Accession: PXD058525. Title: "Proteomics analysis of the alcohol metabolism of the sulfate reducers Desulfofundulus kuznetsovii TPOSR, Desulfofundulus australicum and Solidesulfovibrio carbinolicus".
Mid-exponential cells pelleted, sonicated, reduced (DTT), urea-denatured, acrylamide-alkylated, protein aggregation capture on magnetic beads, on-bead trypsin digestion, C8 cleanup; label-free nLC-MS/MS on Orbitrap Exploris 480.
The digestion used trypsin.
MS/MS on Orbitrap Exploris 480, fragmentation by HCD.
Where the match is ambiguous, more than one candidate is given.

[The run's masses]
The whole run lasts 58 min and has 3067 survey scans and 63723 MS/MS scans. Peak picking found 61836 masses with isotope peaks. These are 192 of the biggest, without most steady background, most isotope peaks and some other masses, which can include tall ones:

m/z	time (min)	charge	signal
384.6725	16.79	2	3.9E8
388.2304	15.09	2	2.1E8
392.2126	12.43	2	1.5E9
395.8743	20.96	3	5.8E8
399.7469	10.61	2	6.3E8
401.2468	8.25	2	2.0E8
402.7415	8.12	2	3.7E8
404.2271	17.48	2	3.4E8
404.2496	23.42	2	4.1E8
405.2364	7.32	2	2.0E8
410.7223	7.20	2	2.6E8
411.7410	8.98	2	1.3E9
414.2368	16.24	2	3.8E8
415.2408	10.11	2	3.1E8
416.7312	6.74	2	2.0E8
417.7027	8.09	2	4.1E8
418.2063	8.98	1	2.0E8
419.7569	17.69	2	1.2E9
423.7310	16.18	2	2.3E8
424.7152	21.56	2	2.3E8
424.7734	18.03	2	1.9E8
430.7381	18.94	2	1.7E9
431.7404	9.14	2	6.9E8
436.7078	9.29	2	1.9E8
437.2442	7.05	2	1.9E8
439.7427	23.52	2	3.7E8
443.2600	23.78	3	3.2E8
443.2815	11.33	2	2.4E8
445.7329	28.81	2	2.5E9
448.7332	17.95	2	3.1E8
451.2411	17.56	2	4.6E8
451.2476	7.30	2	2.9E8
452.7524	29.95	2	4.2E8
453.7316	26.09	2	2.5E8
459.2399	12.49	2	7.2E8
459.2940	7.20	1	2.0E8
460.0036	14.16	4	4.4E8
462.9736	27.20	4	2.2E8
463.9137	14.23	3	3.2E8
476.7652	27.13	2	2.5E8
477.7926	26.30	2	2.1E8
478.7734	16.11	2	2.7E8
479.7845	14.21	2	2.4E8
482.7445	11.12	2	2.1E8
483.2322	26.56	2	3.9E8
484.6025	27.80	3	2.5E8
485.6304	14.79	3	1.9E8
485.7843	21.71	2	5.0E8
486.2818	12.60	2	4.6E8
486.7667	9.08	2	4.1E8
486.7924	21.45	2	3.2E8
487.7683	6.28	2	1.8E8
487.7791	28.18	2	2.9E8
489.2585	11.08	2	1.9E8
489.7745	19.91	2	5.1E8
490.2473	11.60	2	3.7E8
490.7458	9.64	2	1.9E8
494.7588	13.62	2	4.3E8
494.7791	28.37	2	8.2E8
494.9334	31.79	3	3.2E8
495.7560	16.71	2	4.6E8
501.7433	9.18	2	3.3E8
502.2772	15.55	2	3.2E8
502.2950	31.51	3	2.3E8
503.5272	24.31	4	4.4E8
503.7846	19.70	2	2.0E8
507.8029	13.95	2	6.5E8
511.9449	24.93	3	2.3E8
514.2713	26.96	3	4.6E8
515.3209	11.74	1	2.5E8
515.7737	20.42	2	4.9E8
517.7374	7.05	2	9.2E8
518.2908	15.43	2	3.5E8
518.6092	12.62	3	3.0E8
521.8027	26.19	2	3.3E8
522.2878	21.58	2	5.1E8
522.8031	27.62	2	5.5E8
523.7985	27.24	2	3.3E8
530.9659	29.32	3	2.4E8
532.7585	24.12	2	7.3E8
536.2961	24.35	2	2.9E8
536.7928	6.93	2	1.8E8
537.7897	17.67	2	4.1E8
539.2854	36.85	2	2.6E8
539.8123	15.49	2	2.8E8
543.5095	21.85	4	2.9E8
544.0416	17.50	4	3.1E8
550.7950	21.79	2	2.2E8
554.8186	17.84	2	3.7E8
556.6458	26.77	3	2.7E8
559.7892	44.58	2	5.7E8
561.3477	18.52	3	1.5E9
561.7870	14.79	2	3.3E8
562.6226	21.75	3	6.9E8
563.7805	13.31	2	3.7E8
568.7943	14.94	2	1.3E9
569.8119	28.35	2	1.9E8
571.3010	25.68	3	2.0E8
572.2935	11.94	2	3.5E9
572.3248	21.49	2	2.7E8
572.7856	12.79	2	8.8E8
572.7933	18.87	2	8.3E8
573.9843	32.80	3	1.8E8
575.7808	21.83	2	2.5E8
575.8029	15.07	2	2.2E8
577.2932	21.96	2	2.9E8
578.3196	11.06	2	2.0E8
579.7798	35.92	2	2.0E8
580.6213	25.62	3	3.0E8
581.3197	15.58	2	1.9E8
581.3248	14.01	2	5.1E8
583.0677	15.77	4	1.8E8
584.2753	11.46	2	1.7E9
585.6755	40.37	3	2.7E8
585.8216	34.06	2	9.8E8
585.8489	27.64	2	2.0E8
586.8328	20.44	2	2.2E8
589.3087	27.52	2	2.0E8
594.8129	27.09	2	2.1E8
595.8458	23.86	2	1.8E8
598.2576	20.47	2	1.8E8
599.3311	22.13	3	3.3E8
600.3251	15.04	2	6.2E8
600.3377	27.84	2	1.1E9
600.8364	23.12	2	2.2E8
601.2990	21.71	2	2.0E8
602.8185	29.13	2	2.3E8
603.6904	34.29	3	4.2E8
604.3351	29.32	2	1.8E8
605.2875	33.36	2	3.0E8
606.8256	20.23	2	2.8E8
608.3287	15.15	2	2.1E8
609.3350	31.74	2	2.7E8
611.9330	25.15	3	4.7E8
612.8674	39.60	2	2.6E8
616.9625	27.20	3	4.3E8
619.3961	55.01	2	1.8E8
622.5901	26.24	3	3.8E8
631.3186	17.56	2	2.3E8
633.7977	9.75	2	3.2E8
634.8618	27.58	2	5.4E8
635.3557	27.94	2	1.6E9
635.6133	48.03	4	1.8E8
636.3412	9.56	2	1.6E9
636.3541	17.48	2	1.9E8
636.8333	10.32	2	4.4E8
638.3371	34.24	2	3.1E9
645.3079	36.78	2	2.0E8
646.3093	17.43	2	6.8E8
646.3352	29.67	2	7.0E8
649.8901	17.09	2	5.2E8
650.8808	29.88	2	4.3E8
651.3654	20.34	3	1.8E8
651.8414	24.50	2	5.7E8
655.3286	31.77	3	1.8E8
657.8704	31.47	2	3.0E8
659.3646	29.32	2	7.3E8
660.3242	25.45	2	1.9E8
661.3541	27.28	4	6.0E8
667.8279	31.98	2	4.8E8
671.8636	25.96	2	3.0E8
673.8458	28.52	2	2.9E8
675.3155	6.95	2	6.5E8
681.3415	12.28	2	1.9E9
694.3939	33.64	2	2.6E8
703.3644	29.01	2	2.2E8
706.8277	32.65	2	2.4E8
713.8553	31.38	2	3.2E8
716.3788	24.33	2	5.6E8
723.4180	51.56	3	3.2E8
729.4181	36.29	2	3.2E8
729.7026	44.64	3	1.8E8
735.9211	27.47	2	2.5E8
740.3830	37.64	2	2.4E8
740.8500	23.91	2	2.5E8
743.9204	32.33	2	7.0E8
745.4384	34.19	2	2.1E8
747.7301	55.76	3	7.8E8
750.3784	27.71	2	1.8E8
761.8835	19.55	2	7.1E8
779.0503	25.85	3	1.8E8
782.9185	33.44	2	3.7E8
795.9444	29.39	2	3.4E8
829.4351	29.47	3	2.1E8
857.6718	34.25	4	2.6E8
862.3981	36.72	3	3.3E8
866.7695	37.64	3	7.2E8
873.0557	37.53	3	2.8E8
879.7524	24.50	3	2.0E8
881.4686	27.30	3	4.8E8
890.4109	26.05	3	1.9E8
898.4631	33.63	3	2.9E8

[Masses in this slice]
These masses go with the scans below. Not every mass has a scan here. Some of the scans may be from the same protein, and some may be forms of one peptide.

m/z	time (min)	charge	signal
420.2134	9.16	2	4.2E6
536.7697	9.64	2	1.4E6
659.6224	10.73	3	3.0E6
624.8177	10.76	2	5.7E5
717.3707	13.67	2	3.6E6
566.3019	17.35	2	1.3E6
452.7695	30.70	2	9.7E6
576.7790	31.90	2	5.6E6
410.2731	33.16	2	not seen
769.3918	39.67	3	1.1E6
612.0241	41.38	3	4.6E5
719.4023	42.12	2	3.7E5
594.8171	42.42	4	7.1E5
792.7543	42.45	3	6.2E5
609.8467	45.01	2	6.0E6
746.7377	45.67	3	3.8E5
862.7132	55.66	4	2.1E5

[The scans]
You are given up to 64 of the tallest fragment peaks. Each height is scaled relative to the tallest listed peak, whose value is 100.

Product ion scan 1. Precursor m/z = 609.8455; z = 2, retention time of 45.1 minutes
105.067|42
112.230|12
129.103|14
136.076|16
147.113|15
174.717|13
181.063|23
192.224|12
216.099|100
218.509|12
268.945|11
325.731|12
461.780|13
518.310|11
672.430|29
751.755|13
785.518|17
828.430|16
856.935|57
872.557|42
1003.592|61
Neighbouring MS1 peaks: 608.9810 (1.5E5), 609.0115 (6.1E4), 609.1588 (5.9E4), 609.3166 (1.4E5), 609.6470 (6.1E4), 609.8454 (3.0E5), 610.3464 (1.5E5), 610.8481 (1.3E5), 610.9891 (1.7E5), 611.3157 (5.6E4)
Rank 1: SQMSILDALLK
Est. probability: 99%
Ions assigned: y1 at 147.11, y6 at 672.43, y7 at 785.52, y8 at 872.56, y9 at 1003.59, b2 at 216.10, y1-H2O at 129.10

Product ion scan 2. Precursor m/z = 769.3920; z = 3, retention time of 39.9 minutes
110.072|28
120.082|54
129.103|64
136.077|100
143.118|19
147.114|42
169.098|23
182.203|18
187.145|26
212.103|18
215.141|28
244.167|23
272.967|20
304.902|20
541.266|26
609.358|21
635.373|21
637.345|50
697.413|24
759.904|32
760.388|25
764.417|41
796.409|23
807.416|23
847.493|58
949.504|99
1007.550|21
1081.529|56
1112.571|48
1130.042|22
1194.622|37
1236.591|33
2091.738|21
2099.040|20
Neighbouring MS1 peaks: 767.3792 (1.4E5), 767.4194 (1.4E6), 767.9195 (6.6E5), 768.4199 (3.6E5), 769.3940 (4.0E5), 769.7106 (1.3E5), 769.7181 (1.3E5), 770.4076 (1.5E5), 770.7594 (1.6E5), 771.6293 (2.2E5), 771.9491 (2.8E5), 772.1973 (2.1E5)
Rank 1: VWTHLPMTDLYGQEEFLVK
Est. probability: 90%
Ions assigned: y1 at 147.11, y5 at 635.37, y6 at 764.42, y8 at 949.50, y9 at 1112.57, b5 at 637.35, b9 at 1081.53, b9++ at 541.27, b10 at 1194.62, y1-H2O at 129.10, a5 at 609.36, H immonium at 110.07, F immonium at 120.08, Y immonium at 136.08

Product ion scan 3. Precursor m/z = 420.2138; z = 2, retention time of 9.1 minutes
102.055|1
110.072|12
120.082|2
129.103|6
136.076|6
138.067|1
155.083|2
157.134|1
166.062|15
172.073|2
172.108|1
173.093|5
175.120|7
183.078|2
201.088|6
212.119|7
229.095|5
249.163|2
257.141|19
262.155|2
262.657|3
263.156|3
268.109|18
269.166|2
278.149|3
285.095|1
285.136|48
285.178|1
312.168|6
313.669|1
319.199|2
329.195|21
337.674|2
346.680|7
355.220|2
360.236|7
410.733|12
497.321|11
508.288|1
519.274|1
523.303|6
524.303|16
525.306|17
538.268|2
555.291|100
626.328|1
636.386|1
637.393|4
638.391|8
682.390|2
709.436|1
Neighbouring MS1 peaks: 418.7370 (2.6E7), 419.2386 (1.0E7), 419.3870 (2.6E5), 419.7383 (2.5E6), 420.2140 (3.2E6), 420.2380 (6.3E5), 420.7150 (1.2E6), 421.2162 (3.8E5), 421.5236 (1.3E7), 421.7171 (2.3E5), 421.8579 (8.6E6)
Rank 1: FHPEPGR
Est. probability: 90%
Ions assigned: y1 at 175.12, y3 at 329.20, y5 at 555.29, y5++ at 278.15, y6++ at 346.68, b2 at 285.14, y3-NH3 at 312.17, y5-NH3 at 538.27, y6-H2O++ at 337.67, a2 at 257.14, internal PG at 155.08, E immonium at 102.06, H immonium at 110.07, F immonium at 120.08

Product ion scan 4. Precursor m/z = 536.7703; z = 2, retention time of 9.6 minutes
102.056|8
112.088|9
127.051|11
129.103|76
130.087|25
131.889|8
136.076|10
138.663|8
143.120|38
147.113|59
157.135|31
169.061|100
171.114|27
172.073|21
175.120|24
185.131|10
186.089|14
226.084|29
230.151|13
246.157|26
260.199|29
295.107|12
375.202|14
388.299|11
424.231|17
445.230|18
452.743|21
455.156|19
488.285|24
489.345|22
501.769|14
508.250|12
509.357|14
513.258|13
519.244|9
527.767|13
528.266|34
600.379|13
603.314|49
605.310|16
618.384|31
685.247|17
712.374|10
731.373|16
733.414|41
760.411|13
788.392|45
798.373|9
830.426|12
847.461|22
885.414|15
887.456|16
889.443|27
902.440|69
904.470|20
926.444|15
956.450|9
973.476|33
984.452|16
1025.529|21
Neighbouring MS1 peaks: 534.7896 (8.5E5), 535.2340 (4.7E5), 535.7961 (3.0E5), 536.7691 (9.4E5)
Rank 1: AN[-17.0265]GNDETKIK
Est. probability: 75%
Ions assigned: y1 at 147.11, y2 at 260.20, y3 at 388.30, y4 at 489.35, y5 at 618.38, y6 at 733.41, y7 at 847.46, y7++ at 424.23, y8 at 904.47, y8++ at 452.74, b2 at 169.06, b3 at 226.08, b5 at 455.16, b7 at 685.25, b9 at 926.44, y1-H2O at 129.10, y1-NH3 at 130.09, y5-H2O at 600.38, y7-NH3 at 830.43, y8-NH3 at 887.46, y9-NH3 at 984.45, p-H2O++ at 527.77, p-NH3++ at 528.27, E immonium at 102.06

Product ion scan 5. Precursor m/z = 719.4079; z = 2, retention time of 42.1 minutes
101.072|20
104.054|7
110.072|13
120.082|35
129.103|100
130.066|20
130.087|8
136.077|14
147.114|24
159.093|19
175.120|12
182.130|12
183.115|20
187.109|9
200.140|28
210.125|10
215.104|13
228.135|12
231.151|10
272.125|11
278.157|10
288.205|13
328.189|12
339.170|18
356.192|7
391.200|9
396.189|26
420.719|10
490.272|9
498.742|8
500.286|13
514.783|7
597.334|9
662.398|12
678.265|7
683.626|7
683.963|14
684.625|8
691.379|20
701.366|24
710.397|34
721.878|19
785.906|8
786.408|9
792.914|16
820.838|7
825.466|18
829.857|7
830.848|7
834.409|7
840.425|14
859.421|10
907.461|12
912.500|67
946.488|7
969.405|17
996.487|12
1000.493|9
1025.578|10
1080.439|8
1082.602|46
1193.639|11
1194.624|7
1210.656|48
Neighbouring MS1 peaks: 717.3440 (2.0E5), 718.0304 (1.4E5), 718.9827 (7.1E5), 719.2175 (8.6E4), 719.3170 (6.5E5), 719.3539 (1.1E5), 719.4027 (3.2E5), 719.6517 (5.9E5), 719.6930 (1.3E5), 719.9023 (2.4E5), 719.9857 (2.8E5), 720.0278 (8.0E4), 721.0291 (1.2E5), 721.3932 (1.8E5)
Rank 1: QVQGLSYLNFLR
Est. probability: 90%
Ions assigned: y1 at 175.12, y2 at 288.21, y5 at 662.40, y6 at 825.47, y7 at 912.50, y8 at 1025.58, y9 at 1082.60, y10 at 1210.66, b2 at 228.14, b3 at 356.19, y10-NH3 at 1193.64, b2-H2O at 210.13, b3-NH3 at 339.17, b4-NH3 at 396.19, a1 at 101.07, a2 at 200.14, p-H2O++ at 710.40, internal YLN at 391.20, F immonium at 120.08, Y immonium at 136.08

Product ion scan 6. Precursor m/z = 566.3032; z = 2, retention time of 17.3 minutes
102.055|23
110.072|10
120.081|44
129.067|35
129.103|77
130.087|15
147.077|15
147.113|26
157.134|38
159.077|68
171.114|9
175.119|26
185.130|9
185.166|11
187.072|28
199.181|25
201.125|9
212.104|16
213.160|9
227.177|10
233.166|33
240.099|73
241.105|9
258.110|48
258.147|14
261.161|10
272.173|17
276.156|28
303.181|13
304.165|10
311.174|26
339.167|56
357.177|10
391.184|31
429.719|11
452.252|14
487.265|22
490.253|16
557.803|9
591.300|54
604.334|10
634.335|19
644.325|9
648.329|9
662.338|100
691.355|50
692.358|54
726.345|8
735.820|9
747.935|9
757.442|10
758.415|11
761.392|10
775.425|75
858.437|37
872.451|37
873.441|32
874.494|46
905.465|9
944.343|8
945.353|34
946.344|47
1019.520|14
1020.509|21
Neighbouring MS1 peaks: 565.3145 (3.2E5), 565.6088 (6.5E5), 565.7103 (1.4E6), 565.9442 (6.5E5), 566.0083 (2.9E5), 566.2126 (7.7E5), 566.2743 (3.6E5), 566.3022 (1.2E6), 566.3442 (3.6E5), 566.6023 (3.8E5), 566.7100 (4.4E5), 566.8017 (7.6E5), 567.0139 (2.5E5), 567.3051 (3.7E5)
Rank 1: EQVLATVDEK
Est. probability: 99%
Ions assigned: y1 at 147.11, y2 at 276.16, y3 at 391.18, y4 at 490.25, y5 at 591.30, y6 at 662.34, y7 at 775.43, y8 at 874.49, b2 at 258.11, b3 at 357.18, y1-H2O at 129.10, y1-NH3 at 130.09, y2-H2O at 258.15, y6-H2O at 644.33, b2-H2O at 240.10, b3-H2O at 339.17, b4-H2O at 452.25, a1 at 102.06

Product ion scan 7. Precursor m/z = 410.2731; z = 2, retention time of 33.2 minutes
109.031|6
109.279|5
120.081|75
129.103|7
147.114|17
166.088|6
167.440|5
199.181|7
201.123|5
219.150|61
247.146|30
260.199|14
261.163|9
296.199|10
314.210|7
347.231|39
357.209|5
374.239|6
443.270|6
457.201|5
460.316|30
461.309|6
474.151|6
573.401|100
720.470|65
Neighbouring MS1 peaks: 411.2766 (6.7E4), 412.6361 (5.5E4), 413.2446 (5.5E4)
Rank 1: VFLISLK
Est. probability: 99%
Ions assigned: y1 at 147.11, y2 at 260.20, y3 at 347.23, y4 at 460.32, y5 at 573.40, y6 at 720.47, b2 at 247.15, y1-H2O at 129.10, a2 at 219.15, internal IS at 201.12, internal FL at 261.16, internal LIS-H2O at 296.20, internal LIS at 314.21, F immonium at 120.08

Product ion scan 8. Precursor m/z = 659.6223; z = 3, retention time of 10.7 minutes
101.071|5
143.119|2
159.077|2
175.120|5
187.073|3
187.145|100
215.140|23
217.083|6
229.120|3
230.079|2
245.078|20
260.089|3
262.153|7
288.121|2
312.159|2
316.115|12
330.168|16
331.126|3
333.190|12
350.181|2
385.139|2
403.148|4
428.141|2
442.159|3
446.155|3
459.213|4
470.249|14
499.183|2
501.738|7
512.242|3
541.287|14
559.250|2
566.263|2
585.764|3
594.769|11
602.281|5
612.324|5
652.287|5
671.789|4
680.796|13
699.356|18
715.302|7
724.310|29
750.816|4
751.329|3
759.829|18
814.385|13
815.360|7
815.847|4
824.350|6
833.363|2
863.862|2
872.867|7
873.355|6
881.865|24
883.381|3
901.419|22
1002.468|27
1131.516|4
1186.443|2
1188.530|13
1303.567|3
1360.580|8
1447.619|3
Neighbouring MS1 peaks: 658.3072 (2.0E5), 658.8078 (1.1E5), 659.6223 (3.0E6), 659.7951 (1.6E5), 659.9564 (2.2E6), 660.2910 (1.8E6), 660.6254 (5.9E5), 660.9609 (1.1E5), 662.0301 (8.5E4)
Rank 1: TLDEASGDGETSDSAAHASR
Est. probability: 99%
Ions assigned: y1 at 175.12, y2 at 262.15, y3 at 333.19, y4 at 470.25, y5 at 541.29, y6 at 612.32, y7 at 699.36, y7++ at 350.18, y8 at 814.39, y9 at 901.42, y10 at 1002.47, y10++ at 501.74, y11 at 1131.52, y11++ at 566.26, y12 at 1188.53, y12++ at 594.77, y13 at 1303.57, y13++ at 652.29, y14 at 1360.58, y14++ at 680.80, y15 at 1447.62, y15++ at 724.31, y16++ at 759.83, y17++ at 824.35, y18++ at 881.87, b2 at 215.14, b3 at 330.17, b4 at 459.21, y12-H2O++ at 585.76, y14-H2O++ at 671.79, y15-H2O++ at 715.30, y16-H2O++ at 750.82, y17-NH3++ at 815.85, y18-H2O++ at 872.87, y18-NH3++ at 873.36, b3-H2O at 312.16, b5-H2O at 512.24, a2 at 187.15, internal AS at 159.08, internal GE at 187.07, internal DE-CO at 217.08, internal LD at 229.12, internal GDG at 230.08, internal DE at 245.08, internal SGD at 260.09, internal EAS at 288.12, internal DEA at 316.12, internal ASGD at 331.13, internal DEAS at 403.15

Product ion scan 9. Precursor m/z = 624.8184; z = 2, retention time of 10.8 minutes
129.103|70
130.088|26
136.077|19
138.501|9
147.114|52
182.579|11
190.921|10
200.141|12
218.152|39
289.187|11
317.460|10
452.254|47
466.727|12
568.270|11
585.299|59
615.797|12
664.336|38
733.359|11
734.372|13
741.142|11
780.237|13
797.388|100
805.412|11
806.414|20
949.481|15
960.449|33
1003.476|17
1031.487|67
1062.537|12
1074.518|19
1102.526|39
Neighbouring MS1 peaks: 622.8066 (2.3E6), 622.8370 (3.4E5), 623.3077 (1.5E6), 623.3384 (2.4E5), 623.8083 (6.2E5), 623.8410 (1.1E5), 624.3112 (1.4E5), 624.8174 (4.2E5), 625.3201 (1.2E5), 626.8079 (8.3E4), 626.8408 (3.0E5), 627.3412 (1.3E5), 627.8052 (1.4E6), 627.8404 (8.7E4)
Rank 1: LAERDPDYAAK
Est. probability: 99%
Ions assigned: y1 at 147.11, y2 at 218.15, y3 at 289.19, y4 at 452.25, y6 at 664.34, y10++ at 568.27, b5 at 585.30, b7 at 797.39, b8 at 960.45, b9 at 1031.49, b10 at 1102.53, y1-H2O at 129.10, y1-NH3 at 130.09, y2-H2O at 200.14, Y immonium at 136.08

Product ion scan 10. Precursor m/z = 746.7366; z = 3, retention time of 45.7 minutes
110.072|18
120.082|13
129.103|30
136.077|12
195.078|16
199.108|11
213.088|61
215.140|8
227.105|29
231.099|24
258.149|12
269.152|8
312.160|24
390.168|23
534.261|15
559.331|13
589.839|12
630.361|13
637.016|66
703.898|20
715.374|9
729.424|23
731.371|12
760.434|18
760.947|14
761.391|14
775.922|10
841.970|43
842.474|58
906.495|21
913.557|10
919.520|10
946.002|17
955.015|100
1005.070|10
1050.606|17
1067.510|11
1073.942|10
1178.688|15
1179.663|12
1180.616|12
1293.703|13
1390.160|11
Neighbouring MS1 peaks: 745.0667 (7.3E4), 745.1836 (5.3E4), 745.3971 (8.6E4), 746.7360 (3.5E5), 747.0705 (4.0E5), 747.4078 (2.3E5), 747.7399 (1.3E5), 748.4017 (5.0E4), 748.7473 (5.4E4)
Rank 1: ETVPEYILDGAHAIVAGGGIQK
Est. probability: 99%
Ions assigned: y6 at 559.33, y7 at 630.36, y8 at 729.42, y10 at 913.56, y11 at 1050.61, y13 at 1178.69, y13++ at 589.84, y14 at 1293.70, y15++ at 703.90, y16++ at 760.43, y17++ at 841.97, y18++ at 906.50, y19++ at 955.02, y19+++ at 637.02, b2 at 231.10, y1-H2O at 129.10, y2-NH3 at 258.15, y19-H2O++ at 946.00, b2-H2O at 213.09, b3-H2O at 312.16, internal PE-CO at 199.11, internal PE at 227.11, internal PEY at 390.17, H immonium at 110.07, Y immonium at 136.08, y17++ isotope at 842.47

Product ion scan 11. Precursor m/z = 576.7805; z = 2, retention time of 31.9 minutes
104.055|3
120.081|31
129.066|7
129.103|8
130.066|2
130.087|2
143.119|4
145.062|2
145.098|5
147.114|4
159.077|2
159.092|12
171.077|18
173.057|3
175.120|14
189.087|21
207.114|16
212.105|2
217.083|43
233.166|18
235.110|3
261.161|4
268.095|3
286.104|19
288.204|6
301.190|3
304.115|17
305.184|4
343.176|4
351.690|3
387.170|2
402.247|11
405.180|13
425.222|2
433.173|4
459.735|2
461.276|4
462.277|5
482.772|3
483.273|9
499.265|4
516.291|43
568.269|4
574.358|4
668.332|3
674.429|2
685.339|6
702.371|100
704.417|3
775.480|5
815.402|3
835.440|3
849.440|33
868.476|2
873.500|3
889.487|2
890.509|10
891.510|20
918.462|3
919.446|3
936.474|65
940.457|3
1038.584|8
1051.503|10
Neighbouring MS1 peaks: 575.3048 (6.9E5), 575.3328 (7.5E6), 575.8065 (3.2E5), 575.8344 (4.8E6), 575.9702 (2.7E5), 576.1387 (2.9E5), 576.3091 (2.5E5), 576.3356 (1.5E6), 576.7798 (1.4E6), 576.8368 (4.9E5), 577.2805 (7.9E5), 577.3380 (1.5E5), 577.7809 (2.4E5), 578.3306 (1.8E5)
Rank 1: TDSFWNNLR
Est. probability: 99%
Ions assigned: y1 at 175.12, y2 at 288.20, y3 at 402.25, y4 at 516.29, y5 at 702.37, y5++ at 351.69, y6 at 849.44, y6++ at 425.22, y7 at 936.47, y8 at 1051.50, b2 at 217.08, b3 at 304.12, y4-NH3 at 499.27, y5-NH3 at 685.34, y5-NH3++ at 343.18, y7-H2O at 918.46, y7-NH3 at 919.45, y7-H2O++ at 459.74, b3-H2O at 286.10, b4-H2O at 433.17, a2 at 189.09, p-NH3++ at 568.27, internal SF-CO at 207.11, internal SF at 235.11, F immonium at 120.08, W immonium at 159.09

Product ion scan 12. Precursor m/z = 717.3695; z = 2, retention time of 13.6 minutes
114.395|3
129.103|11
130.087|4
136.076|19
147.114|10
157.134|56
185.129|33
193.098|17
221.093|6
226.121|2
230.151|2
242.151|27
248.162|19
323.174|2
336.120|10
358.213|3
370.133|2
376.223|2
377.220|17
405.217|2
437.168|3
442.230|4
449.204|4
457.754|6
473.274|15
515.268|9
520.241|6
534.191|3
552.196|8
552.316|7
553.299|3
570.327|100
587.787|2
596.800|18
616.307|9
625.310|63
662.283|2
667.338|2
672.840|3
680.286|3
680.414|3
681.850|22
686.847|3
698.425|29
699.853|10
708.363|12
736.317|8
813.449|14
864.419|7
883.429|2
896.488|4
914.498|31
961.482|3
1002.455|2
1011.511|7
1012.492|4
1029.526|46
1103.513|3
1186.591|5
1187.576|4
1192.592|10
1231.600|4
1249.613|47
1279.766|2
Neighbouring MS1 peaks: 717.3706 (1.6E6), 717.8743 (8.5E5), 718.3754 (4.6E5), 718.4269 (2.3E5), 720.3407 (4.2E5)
Rank 1: ALGYDTDKPPQTK
Est. probability: 99%
Ions assigned: y1 at 147.11, y2 at 248.16, y3 at 376.22, y4 at 473.27, y5 at 570.33, y6 at 698.43, y7 at 813.45, y8 at 914.50, y8++ at 457.75, y9 at 1029.53, y9++ at 515.27, y10 at 1192.59, y10++ at 596.80, y11 at 1249.61, y11++ at 625.31, y12++ at 681.85, b2 at 185.13, b3 at 242.15, b4 at 405.22, b5 at 520.24, b7 at 736.32, b8 at 864.42, b11 at 1186.59, y1-H2O at 129.10, y1-NH3 at 130.09, y2-H2O at 230.15, y3-H2O at 358.21, y5-H2O at 552.32, y5-NH3 at 553.30, y6-H2O at 680.41, y8-H2O at 896.49, y9-H2O at 1011.51, y9-NH3 at 1012.49, y10-H2O++ at 587.79, y11-H2O at 1231.60, y11-H2O++ at 616.31, y12-H2O++ at 672.84, a2 at 157.13, a4 at 377.22, p-H2O++ at 708.36, internal GY-CO at 193.10, internal GY at 221.09, internal PQ at 226.12, internal PPQ at 323.17, internal GYD at 336.12, internal GYDT at 437.17, internal TDKP at 442.23, internal LGYD at 449.20, Y immonium at 136.08

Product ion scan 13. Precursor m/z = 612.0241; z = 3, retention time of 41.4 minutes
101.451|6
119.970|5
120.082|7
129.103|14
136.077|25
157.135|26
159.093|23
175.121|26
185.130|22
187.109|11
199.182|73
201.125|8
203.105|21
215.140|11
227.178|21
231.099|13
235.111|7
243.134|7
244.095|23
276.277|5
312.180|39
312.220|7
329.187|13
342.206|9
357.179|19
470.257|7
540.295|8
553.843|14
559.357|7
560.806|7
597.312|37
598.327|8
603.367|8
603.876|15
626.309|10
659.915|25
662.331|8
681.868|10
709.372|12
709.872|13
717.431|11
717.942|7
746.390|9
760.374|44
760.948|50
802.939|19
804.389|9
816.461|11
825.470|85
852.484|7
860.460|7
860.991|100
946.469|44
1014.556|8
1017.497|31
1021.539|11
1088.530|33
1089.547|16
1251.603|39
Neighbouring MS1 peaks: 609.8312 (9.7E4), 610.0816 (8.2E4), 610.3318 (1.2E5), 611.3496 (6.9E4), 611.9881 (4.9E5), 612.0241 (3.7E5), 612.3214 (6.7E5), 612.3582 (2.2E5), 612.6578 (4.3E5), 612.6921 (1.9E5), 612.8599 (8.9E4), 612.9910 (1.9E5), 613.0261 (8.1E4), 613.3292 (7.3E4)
Rank 1: IAESDLVITTYALLRR
Est. probability: 99%
Ions assigned: y1 at 175.12, y9++ at 553.84, y11++ at 659.92, y12++ at 717.43, y13++ at 760.95, y14++ at 825.47, y15++ at 860.99, b2 at 185.13, y14-H2O++ at 816.46, y15-NH3++ at 852.48, a2 at 157.14, Y immonium at 136.08
Probably mixed in: LLDAGIYAAWYGLDHR (3+, m/z 611.99): b2 at 227.18, y2 at 312.18, b3 at 342.21, y4 at 540.30, y5 at 597.31, y6 at 760.37, y8 at 1017.50, y9 at 1088.53, y10 at 1251.60

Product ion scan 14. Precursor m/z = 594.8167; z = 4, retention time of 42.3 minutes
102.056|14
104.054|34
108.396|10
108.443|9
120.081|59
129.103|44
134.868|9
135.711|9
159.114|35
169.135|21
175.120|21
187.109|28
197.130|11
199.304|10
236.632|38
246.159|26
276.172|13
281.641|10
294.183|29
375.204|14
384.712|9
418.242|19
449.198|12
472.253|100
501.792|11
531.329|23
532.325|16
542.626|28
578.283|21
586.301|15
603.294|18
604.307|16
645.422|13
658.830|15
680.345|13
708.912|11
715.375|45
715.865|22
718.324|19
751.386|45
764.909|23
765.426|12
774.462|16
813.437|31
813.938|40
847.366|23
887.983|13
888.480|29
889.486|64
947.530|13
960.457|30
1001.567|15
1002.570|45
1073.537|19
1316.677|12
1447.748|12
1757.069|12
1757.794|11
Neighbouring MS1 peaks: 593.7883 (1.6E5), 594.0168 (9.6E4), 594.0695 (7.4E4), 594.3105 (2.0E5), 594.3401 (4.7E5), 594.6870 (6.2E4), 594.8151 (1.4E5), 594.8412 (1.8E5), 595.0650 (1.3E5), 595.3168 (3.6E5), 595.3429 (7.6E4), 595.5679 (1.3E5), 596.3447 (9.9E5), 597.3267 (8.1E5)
Rank 1: FKQFEAPVLDKLLEDMPEAR
Est. probability: 99%
Ions assigned: y1 at 175.12, y2 at 246.16, y3 at 375.20, y4 at 472.25, y4++ at 236.63, y5 at 603.29, y6 at 718.32, y7 at 847.37, y8 at 960.46, y9 at 1073.54, y11 at 1316.68, y11++ at 658.83, y12++ at 715.38, y13++ at 764.91, y14++ at 813.44, y14+++ at 542.63, b2 at 276.17, b5 at 680.35, b6 at 751.39, b12++ at 708.91, internal PV-CO at 169.14, internal PV at 197.13, E immonium at 102.06, M immonium at 104.05, F immonium at 120.08, y14++ isotope at 813.94
Probably mixed in: SVIDELLTAAR (2+, m/z 594.34): b2 at 187.11, y4 at 418.24, y5 at 531.33, y8 at 888.48, y9 at 1001.57

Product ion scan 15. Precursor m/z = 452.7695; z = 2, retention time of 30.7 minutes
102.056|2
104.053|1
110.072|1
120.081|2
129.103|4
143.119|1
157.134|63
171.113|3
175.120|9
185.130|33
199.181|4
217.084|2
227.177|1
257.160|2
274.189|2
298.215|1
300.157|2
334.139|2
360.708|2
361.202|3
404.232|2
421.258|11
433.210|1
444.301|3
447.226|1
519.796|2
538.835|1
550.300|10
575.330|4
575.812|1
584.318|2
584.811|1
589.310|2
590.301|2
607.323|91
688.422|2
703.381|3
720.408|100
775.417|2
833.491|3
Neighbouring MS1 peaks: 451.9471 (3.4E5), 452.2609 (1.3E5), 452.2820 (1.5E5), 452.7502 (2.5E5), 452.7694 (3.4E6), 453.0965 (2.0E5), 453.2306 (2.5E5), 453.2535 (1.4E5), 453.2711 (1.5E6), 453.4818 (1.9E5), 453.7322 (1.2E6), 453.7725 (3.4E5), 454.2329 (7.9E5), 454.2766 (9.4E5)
Rank 1: ALLGEFVR
Est. probability: 99%
Ions assigned: y1 at 175.12, y2 at 274.19, y3 at 421.26, y4 at 550.30, y5 at 607.32, y6 at 720.41, y6++ at 360.71, y7 at 833.49, b2 at 185.13, b3 at 298.22, y2-NH3 at 257.16, y3-NH3 at 404.23, y5-H2O at 589.31, y5-NH3 at 590.30, y6-NH3 at 703.38, a2 at 157.13, internal LG-CO at 143.12, internal LG at 171.11, internal LL-CO at 199.18, internal LL at 227.18, internal LGE at 300.16, internal GEF at 334.14, internal GEFV at 433.21, internal LGEF at 447.23, E immonium at 102.06, F immonium at 120.08

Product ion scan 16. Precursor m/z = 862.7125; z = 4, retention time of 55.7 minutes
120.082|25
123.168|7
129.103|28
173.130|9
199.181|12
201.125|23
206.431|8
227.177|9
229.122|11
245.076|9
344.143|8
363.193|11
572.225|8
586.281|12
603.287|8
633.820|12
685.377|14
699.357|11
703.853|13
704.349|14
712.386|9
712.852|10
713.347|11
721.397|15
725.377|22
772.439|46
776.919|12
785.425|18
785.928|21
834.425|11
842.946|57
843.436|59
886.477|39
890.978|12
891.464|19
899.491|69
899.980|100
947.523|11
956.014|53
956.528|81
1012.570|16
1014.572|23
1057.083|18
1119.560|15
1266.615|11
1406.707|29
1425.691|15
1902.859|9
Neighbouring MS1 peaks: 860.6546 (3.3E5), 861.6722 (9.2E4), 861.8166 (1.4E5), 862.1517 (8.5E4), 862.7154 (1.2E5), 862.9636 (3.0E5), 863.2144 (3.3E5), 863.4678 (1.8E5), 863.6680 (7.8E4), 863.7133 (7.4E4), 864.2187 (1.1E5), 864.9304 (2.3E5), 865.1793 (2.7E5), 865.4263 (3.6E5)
Rank 1: DLDELLKYEFASIILDEAQNIKNPNTITAR
Est. probability: 99%
Ions assigned: y7 at 772.44, y8 at 886.48, y9 at 1014.57, y12++ at 685.38, y14++ at 785.43, y15++ at 842.95, y16++ at 899.49, y17++ at 956.01, y18++ at 1012.57, b2 at 229.12, b3 at 344.14, b5 at 586.28, b6 at 699.36, b9 at 1119.56, b10 at 1266.62, b10++ at 633.82, b12++ at 712.85, y13-NH3++ at 712.39, y14-NH3++ at 776.92, y15-NH3++ at 834.43, y16-NH3++ at 890.98, y17-NH3++ at 947.52, b12-H2O at 1406.71, b12-H2O++ at 703.85, b12-NH3++ at 704.35, a2 at 201.13, internal LL-CO at 199.18, internal LL at 227.18, internal DE at 245.08, F immonium at 120.08, y14++ isotope at 785.93

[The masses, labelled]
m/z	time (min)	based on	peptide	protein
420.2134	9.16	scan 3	FHPEPGR	Helicase (A0A4P6HH53)
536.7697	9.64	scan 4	AN[-17.0265]GNDETKIK (uncertain)	Helicase (A0A4P6HH53), if the peptide is right
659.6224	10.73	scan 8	TLDEASGDGETSDSAAHASR	Helicase (A0A4P6HH53)
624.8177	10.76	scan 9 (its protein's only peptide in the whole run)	LAERDPDYAAK	miaA (rests on one peptide)
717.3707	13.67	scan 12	ALGYDTDKPPQTK	Helicase (A0A4P6HH53)
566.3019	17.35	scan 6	EQVLATVDEK	Helicase (A0A4P6HH53)
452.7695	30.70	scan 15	ALLGEFVR	Helicase (A0A4P6HH53)
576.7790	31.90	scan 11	TDSFWNNLR	Helicase (A0A4P6HH53)
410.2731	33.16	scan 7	VFLISLK	Helicase (A0A4P6HH53)
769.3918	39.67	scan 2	VWTHLPMTDLYGQEEFLVK	Helicase (A0A4P6HH53)
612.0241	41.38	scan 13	IAESDLVITTYALLRR	Helicase (A0A4P6HH53)
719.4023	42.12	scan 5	QVQGLSYLNFLR	Helicase (A0A4P6HH53)
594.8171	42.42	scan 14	FKQFEAPVLDKLLEDMPEAR	Helicase (A0A4P6HH53)
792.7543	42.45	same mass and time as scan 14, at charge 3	FKQFEAPVLDKLLEDMPEAR	Helicase (A0A4P6HH53)
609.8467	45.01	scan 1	SQMSILDALLK	Helicase (A0A4P6HH53)
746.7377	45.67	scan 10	ETVPEYILDGAHAIVAGGGIQK	Helicase (A0A4P6HH53)
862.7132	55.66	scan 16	DLDELLKYEFASIILDEAQNIKNPNTITAR	Helicase (A0A4P6HH53)

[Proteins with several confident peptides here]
- Scans 1, 2, 3, 5, 6, 7, 8, 10, 11, 12, 13, 14, 15 and 16: 14 peptides of Helicase (C3Y92_03985, A0A4P6HH53, Solidesulfovibrio carbinolicus). These scans cover residues 12-41, 105-124, 152-158, 336-354, 550-591, 617-628, 704-749, 860-869, 874-884 and 977-983 of its 1075 residues. Scan 4 may belong here too.